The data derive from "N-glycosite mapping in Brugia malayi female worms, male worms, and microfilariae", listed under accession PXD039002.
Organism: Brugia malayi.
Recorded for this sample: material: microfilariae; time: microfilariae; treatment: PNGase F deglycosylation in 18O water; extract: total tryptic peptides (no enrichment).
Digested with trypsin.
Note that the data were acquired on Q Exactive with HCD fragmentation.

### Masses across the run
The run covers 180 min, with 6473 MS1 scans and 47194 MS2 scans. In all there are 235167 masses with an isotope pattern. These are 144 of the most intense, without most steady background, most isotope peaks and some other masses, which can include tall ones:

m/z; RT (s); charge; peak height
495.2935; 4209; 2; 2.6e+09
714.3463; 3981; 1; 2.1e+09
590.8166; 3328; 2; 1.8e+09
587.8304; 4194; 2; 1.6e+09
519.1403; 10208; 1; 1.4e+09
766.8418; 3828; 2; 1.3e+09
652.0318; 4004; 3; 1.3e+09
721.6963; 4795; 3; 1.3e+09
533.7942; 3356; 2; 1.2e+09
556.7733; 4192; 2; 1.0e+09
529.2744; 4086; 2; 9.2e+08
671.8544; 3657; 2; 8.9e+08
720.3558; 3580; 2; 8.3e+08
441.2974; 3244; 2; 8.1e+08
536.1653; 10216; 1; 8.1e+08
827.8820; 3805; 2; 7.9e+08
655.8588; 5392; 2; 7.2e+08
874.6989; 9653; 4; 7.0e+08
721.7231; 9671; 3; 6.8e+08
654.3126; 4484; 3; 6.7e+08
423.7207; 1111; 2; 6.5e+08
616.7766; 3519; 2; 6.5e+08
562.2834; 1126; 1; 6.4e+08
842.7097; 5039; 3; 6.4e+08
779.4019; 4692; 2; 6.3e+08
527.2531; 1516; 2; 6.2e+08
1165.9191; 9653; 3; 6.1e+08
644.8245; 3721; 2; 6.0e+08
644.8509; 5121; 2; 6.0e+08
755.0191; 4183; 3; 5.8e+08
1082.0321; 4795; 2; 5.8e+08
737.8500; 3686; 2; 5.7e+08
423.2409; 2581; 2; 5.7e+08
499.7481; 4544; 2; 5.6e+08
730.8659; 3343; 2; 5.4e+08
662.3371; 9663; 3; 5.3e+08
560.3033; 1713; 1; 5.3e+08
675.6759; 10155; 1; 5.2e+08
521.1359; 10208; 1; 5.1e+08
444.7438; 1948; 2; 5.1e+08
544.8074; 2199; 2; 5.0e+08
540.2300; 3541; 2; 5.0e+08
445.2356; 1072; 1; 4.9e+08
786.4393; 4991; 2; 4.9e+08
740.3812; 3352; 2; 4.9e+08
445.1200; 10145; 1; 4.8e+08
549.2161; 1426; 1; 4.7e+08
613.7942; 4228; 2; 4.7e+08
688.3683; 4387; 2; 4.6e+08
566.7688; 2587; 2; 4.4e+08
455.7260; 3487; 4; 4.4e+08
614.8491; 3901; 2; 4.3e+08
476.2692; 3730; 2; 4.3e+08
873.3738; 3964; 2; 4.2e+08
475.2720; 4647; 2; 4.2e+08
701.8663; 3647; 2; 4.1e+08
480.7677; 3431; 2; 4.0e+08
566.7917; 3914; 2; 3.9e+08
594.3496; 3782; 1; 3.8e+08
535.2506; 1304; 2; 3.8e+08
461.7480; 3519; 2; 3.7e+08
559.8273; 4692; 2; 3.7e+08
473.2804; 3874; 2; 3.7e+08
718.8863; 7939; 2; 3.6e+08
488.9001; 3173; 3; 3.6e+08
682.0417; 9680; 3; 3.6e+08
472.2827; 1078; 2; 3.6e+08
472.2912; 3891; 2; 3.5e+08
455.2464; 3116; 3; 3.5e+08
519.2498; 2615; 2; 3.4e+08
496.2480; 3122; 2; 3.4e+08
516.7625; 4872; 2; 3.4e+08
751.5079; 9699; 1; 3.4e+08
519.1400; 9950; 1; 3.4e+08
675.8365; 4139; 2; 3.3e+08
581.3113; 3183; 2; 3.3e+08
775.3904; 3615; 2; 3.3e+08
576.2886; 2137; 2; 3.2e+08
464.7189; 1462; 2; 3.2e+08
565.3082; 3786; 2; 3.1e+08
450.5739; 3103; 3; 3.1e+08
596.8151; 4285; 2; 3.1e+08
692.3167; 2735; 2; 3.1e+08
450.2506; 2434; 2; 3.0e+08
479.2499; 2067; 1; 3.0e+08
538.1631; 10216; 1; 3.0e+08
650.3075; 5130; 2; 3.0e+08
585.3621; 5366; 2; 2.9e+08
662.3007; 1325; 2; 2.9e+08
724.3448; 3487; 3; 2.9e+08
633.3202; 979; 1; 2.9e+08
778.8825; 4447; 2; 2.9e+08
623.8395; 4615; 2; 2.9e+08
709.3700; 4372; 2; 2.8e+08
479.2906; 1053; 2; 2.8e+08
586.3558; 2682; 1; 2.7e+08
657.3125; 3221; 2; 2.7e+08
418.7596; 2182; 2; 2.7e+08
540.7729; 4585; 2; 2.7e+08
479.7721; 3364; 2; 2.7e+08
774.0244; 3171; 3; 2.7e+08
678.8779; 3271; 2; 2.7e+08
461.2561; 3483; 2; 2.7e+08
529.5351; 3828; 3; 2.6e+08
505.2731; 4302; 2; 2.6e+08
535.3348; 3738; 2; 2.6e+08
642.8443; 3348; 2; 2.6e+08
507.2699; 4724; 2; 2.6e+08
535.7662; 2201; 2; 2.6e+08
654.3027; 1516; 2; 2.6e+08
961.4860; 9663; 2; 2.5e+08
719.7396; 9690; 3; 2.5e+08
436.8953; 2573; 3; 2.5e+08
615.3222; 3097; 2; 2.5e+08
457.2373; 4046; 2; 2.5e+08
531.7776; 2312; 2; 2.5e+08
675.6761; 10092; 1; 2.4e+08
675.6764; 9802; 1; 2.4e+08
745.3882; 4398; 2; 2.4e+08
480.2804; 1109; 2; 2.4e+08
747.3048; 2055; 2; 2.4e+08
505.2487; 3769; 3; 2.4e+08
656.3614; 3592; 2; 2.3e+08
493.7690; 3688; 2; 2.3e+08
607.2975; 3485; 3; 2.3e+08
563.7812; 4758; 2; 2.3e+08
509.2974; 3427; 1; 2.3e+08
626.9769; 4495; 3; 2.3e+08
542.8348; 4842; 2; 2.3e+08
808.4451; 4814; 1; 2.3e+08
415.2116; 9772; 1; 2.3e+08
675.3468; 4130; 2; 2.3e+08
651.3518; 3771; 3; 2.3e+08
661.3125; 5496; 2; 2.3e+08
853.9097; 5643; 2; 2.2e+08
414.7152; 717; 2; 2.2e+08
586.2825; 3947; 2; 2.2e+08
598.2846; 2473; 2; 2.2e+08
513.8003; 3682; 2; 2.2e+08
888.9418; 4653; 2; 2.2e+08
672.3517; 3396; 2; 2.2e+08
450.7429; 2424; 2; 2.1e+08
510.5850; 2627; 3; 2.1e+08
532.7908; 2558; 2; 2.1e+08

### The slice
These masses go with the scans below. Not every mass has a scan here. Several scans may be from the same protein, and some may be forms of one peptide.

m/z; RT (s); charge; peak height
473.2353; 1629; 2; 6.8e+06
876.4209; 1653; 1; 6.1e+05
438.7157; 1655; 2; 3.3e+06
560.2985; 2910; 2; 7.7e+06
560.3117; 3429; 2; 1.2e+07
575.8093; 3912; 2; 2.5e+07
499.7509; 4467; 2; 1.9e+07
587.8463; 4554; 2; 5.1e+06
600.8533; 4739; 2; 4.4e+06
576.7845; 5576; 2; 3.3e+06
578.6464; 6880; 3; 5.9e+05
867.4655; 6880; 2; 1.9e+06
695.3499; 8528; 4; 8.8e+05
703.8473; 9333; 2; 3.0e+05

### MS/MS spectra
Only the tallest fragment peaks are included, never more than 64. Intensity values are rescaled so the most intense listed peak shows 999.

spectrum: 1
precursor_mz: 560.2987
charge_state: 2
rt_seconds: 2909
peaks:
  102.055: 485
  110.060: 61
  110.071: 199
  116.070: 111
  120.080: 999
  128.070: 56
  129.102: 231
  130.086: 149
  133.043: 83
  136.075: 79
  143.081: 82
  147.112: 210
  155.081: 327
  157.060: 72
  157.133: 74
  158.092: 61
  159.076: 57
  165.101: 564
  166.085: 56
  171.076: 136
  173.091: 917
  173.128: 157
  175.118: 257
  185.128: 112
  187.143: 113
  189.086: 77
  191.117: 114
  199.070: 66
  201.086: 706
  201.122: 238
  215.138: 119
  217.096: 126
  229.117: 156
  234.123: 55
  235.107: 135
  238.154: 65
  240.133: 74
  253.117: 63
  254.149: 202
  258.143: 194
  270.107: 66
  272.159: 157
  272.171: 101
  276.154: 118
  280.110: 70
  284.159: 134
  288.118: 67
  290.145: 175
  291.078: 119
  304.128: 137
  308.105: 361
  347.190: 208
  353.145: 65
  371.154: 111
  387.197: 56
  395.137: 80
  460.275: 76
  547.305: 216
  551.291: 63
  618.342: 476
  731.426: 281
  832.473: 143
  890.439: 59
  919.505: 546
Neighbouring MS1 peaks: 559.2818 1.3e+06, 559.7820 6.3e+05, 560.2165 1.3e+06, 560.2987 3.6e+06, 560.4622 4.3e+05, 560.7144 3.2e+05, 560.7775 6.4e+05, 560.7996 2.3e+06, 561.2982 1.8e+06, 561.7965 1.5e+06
Proposed sequence: AESTLASLAEK
Confidence: 99%
Peak annotations: y1 +K (147.112), y2 +E (276.154), y3 +A (347.190), y4 +L (460.275), y5 +S (547.305), y6 +A (618.342), y7 +L (731.426), y8 +T (832.473), y9 +S (919.505), b2 +AE (201.086), b3 +S (288.118), y1-H2O (129.102), y1-NH3 (130.086), y2-H2O (258.143), b3-H2O (270.107), b4-H2O (371.154), a2 (173.091), parent-H2O(2+) (551.291), internal-LAS-H2O (254.149), internal-LAS (272.159), Imm-E (102.055)

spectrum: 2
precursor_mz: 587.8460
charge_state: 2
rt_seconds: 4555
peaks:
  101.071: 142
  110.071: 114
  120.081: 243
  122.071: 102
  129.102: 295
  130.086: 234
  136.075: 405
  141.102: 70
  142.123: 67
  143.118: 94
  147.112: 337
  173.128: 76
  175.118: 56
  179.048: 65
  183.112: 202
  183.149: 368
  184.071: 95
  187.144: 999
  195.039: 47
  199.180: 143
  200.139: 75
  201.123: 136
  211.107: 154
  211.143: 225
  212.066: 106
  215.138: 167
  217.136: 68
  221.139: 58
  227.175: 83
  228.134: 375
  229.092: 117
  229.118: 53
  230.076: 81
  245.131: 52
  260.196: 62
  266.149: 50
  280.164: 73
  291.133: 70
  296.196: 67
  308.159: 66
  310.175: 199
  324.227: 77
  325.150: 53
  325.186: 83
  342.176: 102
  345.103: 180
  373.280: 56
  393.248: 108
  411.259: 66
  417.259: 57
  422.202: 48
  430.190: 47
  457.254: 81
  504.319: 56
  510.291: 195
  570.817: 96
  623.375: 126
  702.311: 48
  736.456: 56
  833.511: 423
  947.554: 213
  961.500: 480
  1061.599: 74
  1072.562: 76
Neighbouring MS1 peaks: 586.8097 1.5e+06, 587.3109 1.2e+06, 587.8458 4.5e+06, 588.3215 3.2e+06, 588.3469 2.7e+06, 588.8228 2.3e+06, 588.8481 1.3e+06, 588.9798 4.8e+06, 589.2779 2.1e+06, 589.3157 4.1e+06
Proposed sequence: INNPIISLYK
Confidence: 99%
Peak annotations: y1 +K (147.112), y2 +Y (310.175), y4 +SL (510.291), y5 +I (623.375), y6 +I (736.456), y7 +P (833.511), y7(2+) (417.259), y8 +N (947.554), y9 +N (1061.599), b2 +IN (228.134), b3 +N (342.176), y1-H2O (129.102), y1-NH3 (130.086), b2-NH3 (211.107), b3-NH3 (325.150), b4-NH3 (422.202), a2 (200.139), internal-PII (324.227), internal-NPI (325.186), internal-PIIS (411.259), Imm-Y (136.075)

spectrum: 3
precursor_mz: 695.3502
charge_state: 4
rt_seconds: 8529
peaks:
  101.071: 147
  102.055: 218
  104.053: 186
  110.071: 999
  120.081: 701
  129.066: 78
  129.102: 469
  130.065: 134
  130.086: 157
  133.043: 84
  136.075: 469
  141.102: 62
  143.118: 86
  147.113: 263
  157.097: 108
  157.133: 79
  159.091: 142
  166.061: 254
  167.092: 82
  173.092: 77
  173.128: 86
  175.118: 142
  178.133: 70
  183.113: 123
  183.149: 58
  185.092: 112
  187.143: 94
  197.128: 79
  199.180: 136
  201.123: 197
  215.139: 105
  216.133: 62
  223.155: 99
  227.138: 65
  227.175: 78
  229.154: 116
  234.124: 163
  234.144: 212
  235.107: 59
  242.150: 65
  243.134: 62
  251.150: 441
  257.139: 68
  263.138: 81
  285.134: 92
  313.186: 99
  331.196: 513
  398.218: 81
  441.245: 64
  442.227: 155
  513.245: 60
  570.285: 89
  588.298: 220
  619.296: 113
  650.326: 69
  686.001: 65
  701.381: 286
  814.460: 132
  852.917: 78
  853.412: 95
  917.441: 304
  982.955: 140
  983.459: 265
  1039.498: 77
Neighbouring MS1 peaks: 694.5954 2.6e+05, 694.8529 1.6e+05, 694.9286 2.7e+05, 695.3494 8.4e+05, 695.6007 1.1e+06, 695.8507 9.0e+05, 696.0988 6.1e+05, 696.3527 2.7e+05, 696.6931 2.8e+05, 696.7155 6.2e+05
Proposed sequence: IHFDLDNSGILHVDGAEMLLEQPSK
Confidence: 90%
Peak annotations: y1 +K (147.113), y2 +S (234.144), y3 +P (331.196), y5 +EQ (588.298), y6 +L (701.381), y7 +L (814.460), b2 +IH (251.150), b3 +F (398.218), b4 +D (513.245), b16(2+) (852.917), b17(2+) +E (917.441), b18(2+) +M (982.955), b19(2+) +L (1039.498), y1-H2O (129.102), y1-NH3 (130.086), y2-H2O (216.133), y3-H2O (313.186), y3-H2O(2+) (157.097), y4-H2O (441.245), y4-NH3 (442.227), y5-H2O (570.285), a2 (223.155), internal-GA (129.066), internal-PS (185.092), internal-IL-CO (199.180), internal-LE-CO (215.139), internal-IL (227.175), internal-LE (243.134), internal-HF-CO (257.139), internal-HF (285.134), Imm-Q (101.071), Imm-E (102.055), Imm-M (104.053), Imm-H (110.071), Imm-F (120.081), b16(2+) iso1 (853.412), b18(2+) iso1 (983.459)

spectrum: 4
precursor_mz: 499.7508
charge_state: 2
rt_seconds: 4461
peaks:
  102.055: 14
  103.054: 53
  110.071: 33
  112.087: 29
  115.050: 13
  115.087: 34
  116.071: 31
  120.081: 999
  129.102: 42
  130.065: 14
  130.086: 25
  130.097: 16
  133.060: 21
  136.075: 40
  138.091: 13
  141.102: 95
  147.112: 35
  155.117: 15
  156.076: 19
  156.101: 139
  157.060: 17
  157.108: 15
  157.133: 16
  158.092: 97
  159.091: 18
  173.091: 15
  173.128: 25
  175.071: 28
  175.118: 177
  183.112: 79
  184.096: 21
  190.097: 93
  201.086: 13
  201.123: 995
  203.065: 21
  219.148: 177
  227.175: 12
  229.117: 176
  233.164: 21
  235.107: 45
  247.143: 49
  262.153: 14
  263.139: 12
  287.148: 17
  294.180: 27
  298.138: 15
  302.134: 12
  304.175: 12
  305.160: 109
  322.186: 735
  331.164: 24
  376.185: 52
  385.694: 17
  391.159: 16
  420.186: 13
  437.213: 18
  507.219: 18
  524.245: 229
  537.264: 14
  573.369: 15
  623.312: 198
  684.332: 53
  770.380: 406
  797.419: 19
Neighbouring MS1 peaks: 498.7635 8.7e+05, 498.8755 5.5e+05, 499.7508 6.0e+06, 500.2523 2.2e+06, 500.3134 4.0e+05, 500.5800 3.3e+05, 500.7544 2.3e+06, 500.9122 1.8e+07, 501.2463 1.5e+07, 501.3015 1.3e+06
Proposed sequence: DIFVSDFR
Confidence: 99%
Peak annotations: y1 +R (175.118), y2 +F (322.186), y3 +D (437.213), y4 +S (524.245), y5 +V (623.312), y6 +F (770.380), y6(2+) (385.694), b2 +DI (229.117), b3 +F (376.185), y1-H2O (157.108), y1-NH3 (158.092), y2-H2O (304.175), y2-NH3 (305.160), y3-NH3 (420.186), y4-NH3 (507.219), a2 (201.123), internal-SD-CO (175.071), internal-SD (203.065), internal-FV-CO (219.148), internal-FV (247.143), internal-VSD (302.134), Imm-R-NH3 (112.087), Imm-F (120.081)

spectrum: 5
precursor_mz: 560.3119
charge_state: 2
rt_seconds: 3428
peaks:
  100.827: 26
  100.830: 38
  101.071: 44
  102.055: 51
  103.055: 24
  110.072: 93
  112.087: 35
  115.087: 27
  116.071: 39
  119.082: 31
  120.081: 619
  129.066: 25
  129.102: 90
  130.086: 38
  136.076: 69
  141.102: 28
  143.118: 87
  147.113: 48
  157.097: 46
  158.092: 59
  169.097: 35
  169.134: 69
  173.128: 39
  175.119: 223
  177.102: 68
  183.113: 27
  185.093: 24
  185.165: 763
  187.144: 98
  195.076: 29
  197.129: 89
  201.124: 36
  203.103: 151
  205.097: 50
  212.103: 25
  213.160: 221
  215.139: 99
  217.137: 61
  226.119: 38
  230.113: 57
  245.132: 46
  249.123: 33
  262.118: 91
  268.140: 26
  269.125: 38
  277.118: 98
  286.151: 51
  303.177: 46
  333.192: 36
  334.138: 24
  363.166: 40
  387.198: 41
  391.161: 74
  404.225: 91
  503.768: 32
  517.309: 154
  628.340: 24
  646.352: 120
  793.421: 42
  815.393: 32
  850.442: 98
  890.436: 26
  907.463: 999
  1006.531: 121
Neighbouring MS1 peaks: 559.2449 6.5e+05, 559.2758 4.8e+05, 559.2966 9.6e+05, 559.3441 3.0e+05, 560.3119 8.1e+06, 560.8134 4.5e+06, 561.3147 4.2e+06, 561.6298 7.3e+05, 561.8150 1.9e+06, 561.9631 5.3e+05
Proposed sequence: IVGGFEITQR
Confidence: 99%
Peak annotations: y1 +R (175.119), y2 +Q (303.177), y3 +T (404.225), y4 +I (517.309), y5 +E (646.352), y6 +F (793.421), y7 +G (850.442), y8 +G (907.463), y9 +V (1006.531), y9(2+) (503.768), b2 +IV (213.160), y1-NH3 (158.092), y2-NH3 (286.151), y3-NH3 (387.198), y5-H2O (628.340), y8-NH3 (890.436), a2 (185.165), internal-VG-CO (129.102), internal-VG (157.097), internal-GF-CO (177.102), internal-IT-CO (187.144), internal-IT-H2O (197.129), internal-GF (205.097), internal-TQ-H2O (212.103), internal-IT (215.139), internal-TQ (230.113), internal-FE-CO (249.123), internal-GGF (262.118), internal-FE (277.118), internal-GFE (334.138), internal-GGFE (391.161), Imm-Q (101.071), Imm-E (102.055), Imm-R-NH3 (112.087), Imm-F (120.081)

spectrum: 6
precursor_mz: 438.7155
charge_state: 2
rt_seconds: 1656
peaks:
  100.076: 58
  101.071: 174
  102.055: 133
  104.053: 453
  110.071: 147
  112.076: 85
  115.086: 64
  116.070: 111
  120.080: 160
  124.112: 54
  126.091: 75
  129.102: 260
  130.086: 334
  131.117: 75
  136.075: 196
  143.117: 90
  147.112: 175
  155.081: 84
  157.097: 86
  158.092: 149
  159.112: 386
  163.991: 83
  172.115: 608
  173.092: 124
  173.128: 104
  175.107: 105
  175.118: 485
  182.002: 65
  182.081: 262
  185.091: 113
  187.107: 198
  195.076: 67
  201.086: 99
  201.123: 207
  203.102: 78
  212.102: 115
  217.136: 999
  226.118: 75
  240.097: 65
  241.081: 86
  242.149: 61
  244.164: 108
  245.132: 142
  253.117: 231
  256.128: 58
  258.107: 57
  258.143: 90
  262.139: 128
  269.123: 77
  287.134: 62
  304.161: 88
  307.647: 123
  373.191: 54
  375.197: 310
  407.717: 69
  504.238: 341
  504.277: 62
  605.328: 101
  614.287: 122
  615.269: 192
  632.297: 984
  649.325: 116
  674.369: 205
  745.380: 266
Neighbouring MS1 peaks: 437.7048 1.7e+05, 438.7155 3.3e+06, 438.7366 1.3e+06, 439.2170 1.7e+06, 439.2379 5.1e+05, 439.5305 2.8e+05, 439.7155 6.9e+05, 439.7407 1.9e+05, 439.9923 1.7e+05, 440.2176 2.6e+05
Proposed sequence: MLQEAER
Confidence: 99%
Peak annotations: y1 +R (175.118), y2 +E (304.161), y3 +A (375.197), y4 +E (504.238), y5 +Q (632.297), y6 +L (745.380), b2 +ML (245.132), b3 +Q (373.191), y1-NH3 (158.092), y2-NH3 (287.134), y5-H2O (614.287), y5-NH3 (615.269), y5-H2O(2+) (307.647), a2 (217.136), internal-EA-CO (173.092), internal-EA (201.086), internal-QE-H2O (240.097), internal-LQ (242.149), internal-QE (258.107), Imm-Q (101.071), Imm-E (102.055), Imm-M (104.053)

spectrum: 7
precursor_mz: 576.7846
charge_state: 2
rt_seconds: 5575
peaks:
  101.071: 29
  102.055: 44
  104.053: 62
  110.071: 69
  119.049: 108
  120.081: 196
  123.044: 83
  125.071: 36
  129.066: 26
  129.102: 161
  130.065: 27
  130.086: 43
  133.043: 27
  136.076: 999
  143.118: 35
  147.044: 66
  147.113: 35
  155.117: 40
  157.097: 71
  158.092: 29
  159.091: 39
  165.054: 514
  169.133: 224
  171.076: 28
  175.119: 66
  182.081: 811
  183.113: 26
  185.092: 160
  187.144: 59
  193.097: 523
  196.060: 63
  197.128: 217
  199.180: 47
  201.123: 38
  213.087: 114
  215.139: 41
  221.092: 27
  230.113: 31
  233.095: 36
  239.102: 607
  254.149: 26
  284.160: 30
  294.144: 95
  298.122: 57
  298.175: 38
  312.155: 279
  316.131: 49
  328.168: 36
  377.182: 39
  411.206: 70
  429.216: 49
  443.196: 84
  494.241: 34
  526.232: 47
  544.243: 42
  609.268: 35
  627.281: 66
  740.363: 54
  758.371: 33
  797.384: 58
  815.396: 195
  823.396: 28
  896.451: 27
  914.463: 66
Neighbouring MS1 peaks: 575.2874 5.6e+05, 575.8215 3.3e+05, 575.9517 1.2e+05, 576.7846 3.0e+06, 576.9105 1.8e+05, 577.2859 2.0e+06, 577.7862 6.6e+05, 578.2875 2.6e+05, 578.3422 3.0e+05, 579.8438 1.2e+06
Proposed sequence: DPVMTTLGVGY
Confidence: 99%
Peak annotations: y1 +Y (182.081), y2 +G (239.102), b2 +DP (213.087), b3 +V (312.155), b4 +M (443.196), b5 +T (544.243), b7 +TL (758.371), b8 +G (815.396), b9 +V (914.463), y2-H2O (221.092), y4-H2O (377.182), y8-H2O (823.396), b3-H2O (294.144), b5-H2O (526.232), b6-H2O (627.281), b7-H2O (740.363), b8-H2O (797.384), b9-H2O (896.451), a2 (185.092), a3 (284.160), internal-GV-CO (129.102), internal-GV (157.097), internal-PV-CO (169.133), internal-TL-CO (187.144), internal-PV (197.128), internal-TL (215.139), internal-MT (233.095), internal-PVM (328.168), internal-PVMT (429.216), Imm-M (104.053), Imm-Y (136.076)

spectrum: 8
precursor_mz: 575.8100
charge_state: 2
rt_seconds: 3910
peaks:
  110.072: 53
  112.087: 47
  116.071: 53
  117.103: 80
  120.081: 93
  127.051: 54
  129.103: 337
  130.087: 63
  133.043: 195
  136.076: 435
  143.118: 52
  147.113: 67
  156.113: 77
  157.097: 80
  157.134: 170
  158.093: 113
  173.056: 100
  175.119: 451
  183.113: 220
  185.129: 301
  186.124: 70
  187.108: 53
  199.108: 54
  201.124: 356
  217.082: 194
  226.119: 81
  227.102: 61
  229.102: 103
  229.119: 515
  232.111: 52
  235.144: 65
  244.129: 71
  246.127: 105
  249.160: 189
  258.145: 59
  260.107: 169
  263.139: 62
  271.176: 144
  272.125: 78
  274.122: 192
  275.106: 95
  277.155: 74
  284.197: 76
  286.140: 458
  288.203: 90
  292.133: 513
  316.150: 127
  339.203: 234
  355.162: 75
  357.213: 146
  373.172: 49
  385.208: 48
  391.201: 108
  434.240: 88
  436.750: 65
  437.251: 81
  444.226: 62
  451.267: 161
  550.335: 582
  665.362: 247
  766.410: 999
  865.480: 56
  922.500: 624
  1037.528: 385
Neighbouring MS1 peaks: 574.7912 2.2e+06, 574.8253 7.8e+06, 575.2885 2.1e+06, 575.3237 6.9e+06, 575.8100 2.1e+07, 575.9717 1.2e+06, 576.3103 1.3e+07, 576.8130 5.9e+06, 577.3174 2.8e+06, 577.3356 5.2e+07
Proposed sequence: IDGVTDVYLR
Confidence: 99%
Peak annotations: y1 +R (175.119), y2 +L (288.203), y3 +Y (451.267), y4 +V (550.335), y5 +D (665.362), y6 +T (766.410), y7 +V (865.480), y8 +G (922.500), y9 +D (1037.528), b2 +ID (229.119), b3 +G (286.140), b4 +V (385.208), y1-NH3 (158.093), y2-NH3 (271.176), y3-NH3 (434.240), a2 (201.124), a3 (258.145), a4 (357.213), internal-GV-CO (129.103), internal-GV (157.097), internal-DG (173.056), internal-TD (217.082), internal-VY-CO (235.144), internal-YL-CO (249.160), internal-VY (263.139), internal-DGV (272.125), internal-YL (277.155), internal-VTD (316.150), internal-DGVT (373.172), Imm-R-NH3 (112.087), Imm-Y (136.076)

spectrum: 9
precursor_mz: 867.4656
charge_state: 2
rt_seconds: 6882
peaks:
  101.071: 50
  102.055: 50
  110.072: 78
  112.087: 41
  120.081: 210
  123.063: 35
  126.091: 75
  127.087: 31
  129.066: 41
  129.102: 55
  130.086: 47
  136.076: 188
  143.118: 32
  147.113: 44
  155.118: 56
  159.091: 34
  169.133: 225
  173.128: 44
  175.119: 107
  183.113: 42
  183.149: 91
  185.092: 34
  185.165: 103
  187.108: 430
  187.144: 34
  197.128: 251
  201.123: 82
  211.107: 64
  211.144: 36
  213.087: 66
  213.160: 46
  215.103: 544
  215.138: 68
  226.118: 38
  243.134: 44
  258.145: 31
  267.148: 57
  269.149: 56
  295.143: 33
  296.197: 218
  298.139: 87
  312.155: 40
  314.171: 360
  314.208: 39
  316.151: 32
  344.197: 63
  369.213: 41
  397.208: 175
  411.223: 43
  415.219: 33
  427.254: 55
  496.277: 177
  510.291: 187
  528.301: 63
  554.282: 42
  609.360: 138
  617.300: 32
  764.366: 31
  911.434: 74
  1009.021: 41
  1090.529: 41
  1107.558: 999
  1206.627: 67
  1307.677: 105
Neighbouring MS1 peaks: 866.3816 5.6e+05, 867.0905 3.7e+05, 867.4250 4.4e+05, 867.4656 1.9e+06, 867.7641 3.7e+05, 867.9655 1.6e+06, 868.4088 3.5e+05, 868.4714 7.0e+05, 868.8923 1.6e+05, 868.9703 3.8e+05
Proposed sequence: DVVITVPVFFNQAER
Confidence: 99%
Peak annotations: y1 +R (175.119), y5 (617.300), y6 +F (764.366), y7 +F (911.434), y9 +PV (1107.558), y9(2+) (554.282), y10 +V (1206.627), y11 +T (1307.677), b2 +DV (215.103), b3 +V (314.171), b4 +I (427.254), b5 +T (528.301), y9-NH3 (1090.529), b5-H2O (510.291), b6-H2O (609.360), a2 (187.108), internal-VP-CO (169.133), internal-TV-CO (173.128), internal-TV-H2O (183.113), internal-VI-CO (185.165), internal-IT-CO (187.144), internal-VP (197.128), internal-TV (201.123), internal-VI (213.160), internal-IT (215.138), internal-FF-CO (267.148), internal-FF (295.143), internal-VPV (296.197), internal-VIT (314.208), internal-PVF (344.197), Imm-Q (101.071), Imm-E (102.055), Imm-R-NH3 (112.087), Imm-F (120.081)

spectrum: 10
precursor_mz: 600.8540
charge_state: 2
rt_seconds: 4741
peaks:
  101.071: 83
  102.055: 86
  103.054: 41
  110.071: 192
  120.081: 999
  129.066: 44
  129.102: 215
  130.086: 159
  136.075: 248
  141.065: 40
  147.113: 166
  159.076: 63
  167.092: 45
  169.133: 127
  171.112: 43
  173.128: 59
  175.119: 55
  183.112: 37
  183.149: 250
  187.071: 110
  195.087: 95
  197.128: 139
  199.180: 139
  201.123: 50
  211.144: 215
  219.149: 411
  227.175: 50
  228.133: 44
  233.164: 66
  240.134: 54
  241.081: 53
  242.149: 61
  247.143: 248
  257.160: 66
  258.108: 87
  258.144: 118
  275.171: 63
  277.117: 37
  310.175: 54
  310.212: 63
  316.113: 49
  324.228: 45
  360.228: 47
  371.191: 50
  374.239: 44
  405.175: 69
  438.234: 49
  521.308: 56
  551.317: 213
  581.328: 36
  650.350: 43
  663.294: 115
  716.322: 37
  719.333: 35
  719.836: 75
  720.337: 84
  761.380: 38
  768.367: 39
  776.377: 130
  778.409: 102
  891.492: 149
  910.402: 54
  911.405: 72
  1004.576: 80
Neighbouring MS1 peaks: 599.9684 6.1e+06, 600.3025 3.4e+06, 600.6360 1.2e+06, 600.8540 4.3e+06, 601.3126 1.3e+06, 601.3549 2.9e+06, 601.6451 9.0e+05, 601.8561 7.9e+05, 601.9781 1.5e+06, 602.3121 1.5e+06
Proposed sequence: VPLIQEFVQK
Confidence: 99%
Peak annotations: y1 +K (147.113), y2 +Q (275.171), y3 +V (374.239), y4 +F (521.308), y5 +E (650.350), y6 +Q (778.409), y7 +I (891.492), y8 +L (1004.576), y9(2+) +P (551.317), b2 +VP (197.128), b3 +L (310.212), y1-H2O (129.102), y1-NH3 (130.086), y2-H2O (257.160), y2-NH3 (258.144), y6-NH3 (761.380), a2 (169.133), internal-PLI (324.228), internal-IQE (371.191), internal-QEF (405.175), internal-PLIQE (581.328), Imm-Q (101.071), Imm-E (102.055), Imm-F (120.081)
Probably co-isolated: VFLLGEEVGHYDGAYK (3+), giving b2 (247.143), y2 (310.175), b3 (360.228), y4 (438.234), y6 (716.322), y8 (910.402)

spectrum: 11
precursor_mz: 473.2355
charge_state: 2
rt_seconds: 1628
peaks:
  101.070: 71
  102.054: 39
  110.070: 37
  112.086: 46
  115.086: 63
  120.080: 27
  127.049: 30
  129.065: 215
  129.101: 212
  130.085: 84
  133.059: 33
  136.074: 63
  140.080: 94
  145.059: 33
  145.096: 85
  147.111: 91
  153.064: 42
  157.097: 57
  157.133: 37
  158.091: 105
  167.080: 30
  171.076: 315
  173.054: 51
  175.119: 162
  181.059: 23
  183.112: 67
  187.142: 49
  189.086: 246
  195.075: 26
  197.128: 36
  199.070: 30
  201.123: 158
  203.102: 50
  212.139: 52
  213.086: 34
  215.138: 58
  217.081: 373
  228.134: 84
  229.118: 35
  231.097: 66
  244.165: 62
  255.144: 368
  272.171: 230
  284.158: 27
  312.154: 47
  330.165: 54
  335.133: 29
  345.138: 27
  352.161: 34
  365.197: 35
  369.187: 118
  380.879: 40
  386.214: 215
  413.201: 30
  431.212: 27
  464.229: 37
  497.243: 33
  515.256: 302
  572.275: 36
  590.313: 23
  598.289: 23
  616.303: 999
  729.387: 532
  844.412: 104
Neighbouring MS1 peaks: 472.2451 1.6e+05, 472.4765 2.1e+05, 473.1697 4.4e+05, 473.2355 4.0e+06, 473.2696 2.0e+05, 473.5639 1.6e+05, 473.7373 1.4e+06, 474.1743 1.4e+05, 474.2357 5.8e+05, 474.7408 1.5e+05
Proposed sequence: TDITENPR
Confidence: 99%
Peak annotations: y1 +R (175.119), y2 +P (272.171), y3 +N (386.214), y4 +E (515.256), y5 +T (616.303), y6 +I (729.387), y6(2+) (365.197), y7 +D (844.412), b2 +TD (217.081), b3 +I (330.165), b4 +T (431.212), y1-NH3 (158.091), y2-NH3 (255.144), y3-NH3 (369.187), y4-H2O (497.243), y5-H2O (598.289), b2-H2O (199.070), b3-H2O (312.154), b4-H2O (413.201), a2 (189.086), parent-H2O(2+) (464.229), internal-IT-CO (187.142), internal-IT-H2O (197.128), internal-DI-CO (201.123), internal-TE-CO (203.102), internal-TE-H2O (213.086), internal-IT (215.138), internal-DI (229.118), internal-TE (231.097), internal-TEN (345.138), Imm-E (102.054), Imm-R-NH3 (112.086)

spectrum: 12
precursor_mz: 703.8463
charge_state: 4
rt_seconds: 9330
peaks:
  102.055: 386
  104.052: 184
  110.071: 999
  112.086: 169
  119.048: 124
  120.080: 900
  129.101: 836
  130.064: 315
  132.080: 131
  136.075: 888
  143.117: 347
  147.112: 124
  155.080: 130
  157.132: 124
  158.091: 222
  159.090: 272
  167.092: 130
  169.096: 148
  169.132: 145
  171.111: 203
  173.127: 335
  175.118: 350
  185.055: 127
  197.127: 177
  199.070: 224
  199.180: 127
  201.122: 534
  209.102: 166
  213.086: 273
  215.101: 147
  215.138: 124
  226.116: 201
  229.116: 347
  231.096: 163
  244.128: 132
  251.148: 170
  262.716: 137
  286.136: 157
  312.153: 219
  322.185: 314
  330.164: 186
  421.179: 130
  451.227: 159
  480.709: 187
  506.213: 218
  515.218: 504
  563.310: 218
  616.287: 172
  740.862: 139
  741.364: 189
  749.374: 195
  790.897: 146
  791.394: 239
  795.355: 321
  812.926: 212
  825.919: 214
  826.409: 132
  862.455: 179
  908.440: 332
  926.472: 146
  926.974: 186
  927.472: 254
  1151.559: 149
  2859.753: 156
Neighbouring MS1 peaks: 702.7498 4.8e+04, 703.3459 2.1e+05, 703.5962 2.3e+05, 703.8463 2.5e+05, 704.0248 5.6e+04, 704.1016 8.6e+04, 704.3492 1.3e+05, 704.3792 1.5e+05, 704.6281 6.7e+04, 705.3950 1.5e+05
Proposed sequence: EEAHHNLESLAVDLTDKLTQDEFR picked at isotope +2
Confidence: 90%
Peak annotations: y1 +R (175.118), y2 +F (322.185), y3 +E (451.227), y3(2+) (226.116), y6 +TQD (795.355), y7 +L (908.440), y9 +DK (1151.559), y12(2+) +DLT (740.862), y14(2+) +AV (825.919), b8(2+) (480.709), b11(2+) +SLA (616.287), y1-NH3 (158.091), b9-H2O(2+) (515.218), a1 (102.055), a2 (231.096), internal-AVD (286.136), internal-LES-H2O (312.153), internal-LES (330.164), Imm-H (110.071), Imm-R-NH3 (112.086), Imm-F (120.080), y12(2+) iso1 (741.364)

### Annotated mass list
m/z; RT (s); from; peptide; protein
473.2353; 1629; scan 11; TDITENPR; Hypoxia up-regulated protein 1 (A0A0H5SB56)
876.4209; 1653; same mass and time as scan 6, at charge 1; MLQEAER; Hypoxia up-regulated protein 1 (A0A0H5SB56)
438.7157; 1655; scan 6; MLQEAER; Hypoxia up-regulated protein 1 (A0A0H5SB56)
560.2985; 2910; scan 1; AESTLASLAEK; Hypoxia up-regulated protein 1 (A0A0H5SB56)
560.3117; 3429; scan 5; IVGGFEITQR; Hypoxia up-regulated protein 1 (A0A0H5SB56)
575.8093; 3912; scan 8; IDGVTDVYLR; Hypoxia up-regulated protein 1 (A0A0H5SB56)
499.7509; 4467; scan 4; DIFVSDFR; Hypoxia up-regulated protein 1 (A0A0H5SB56)
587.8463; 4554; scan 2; INNPIISLYK; Hypoxia up-regulated protein 1 (A0A0H5SB56)
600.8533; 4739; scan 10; VPLIQEFVQK; Hypoxia up-regulated protein 1 (A0A0H5SB56)
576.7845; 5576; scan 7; DPVMTTLGVGY; Hypoxia up-regulated protein 1 (A0A0H5SB56)
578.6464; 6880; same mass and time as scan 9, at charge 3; DVVITVPVFFNQAER; Hypoxia up-regulated protein 1 (A0A0H5SB56)
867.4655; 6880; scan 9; DVVITVPVFFNQAER; Hypoxia up-regulated protein 1 (A0A0H5SB56)
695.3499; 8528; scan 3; IHFDLDNSGILHVDGAEMLLEQPSK; Hypoxia up-regulated protein 1 (A0A0H5SB56)
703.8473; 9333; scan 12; EEAHHNLESLAVDLTDKLTQDEFR picked at isotope +2; Hypoxia up-regulated protein 1 (A0A0H5SB56)

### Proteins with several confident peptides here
- Scans 1, 2, 3, 4, 5, 6, 7, 8, 9, 10, 11 and 12: 12 peptides of Hypoxia up-regulated protein 1 (Bm5992, A0A0H5SB56). These scans cover residues 166-175, 228-242, 314-324, 327-336, 339-346, 353-360, 365-371, 445-454, 577-586, 600-635 and 755-778 of its 1005 residues.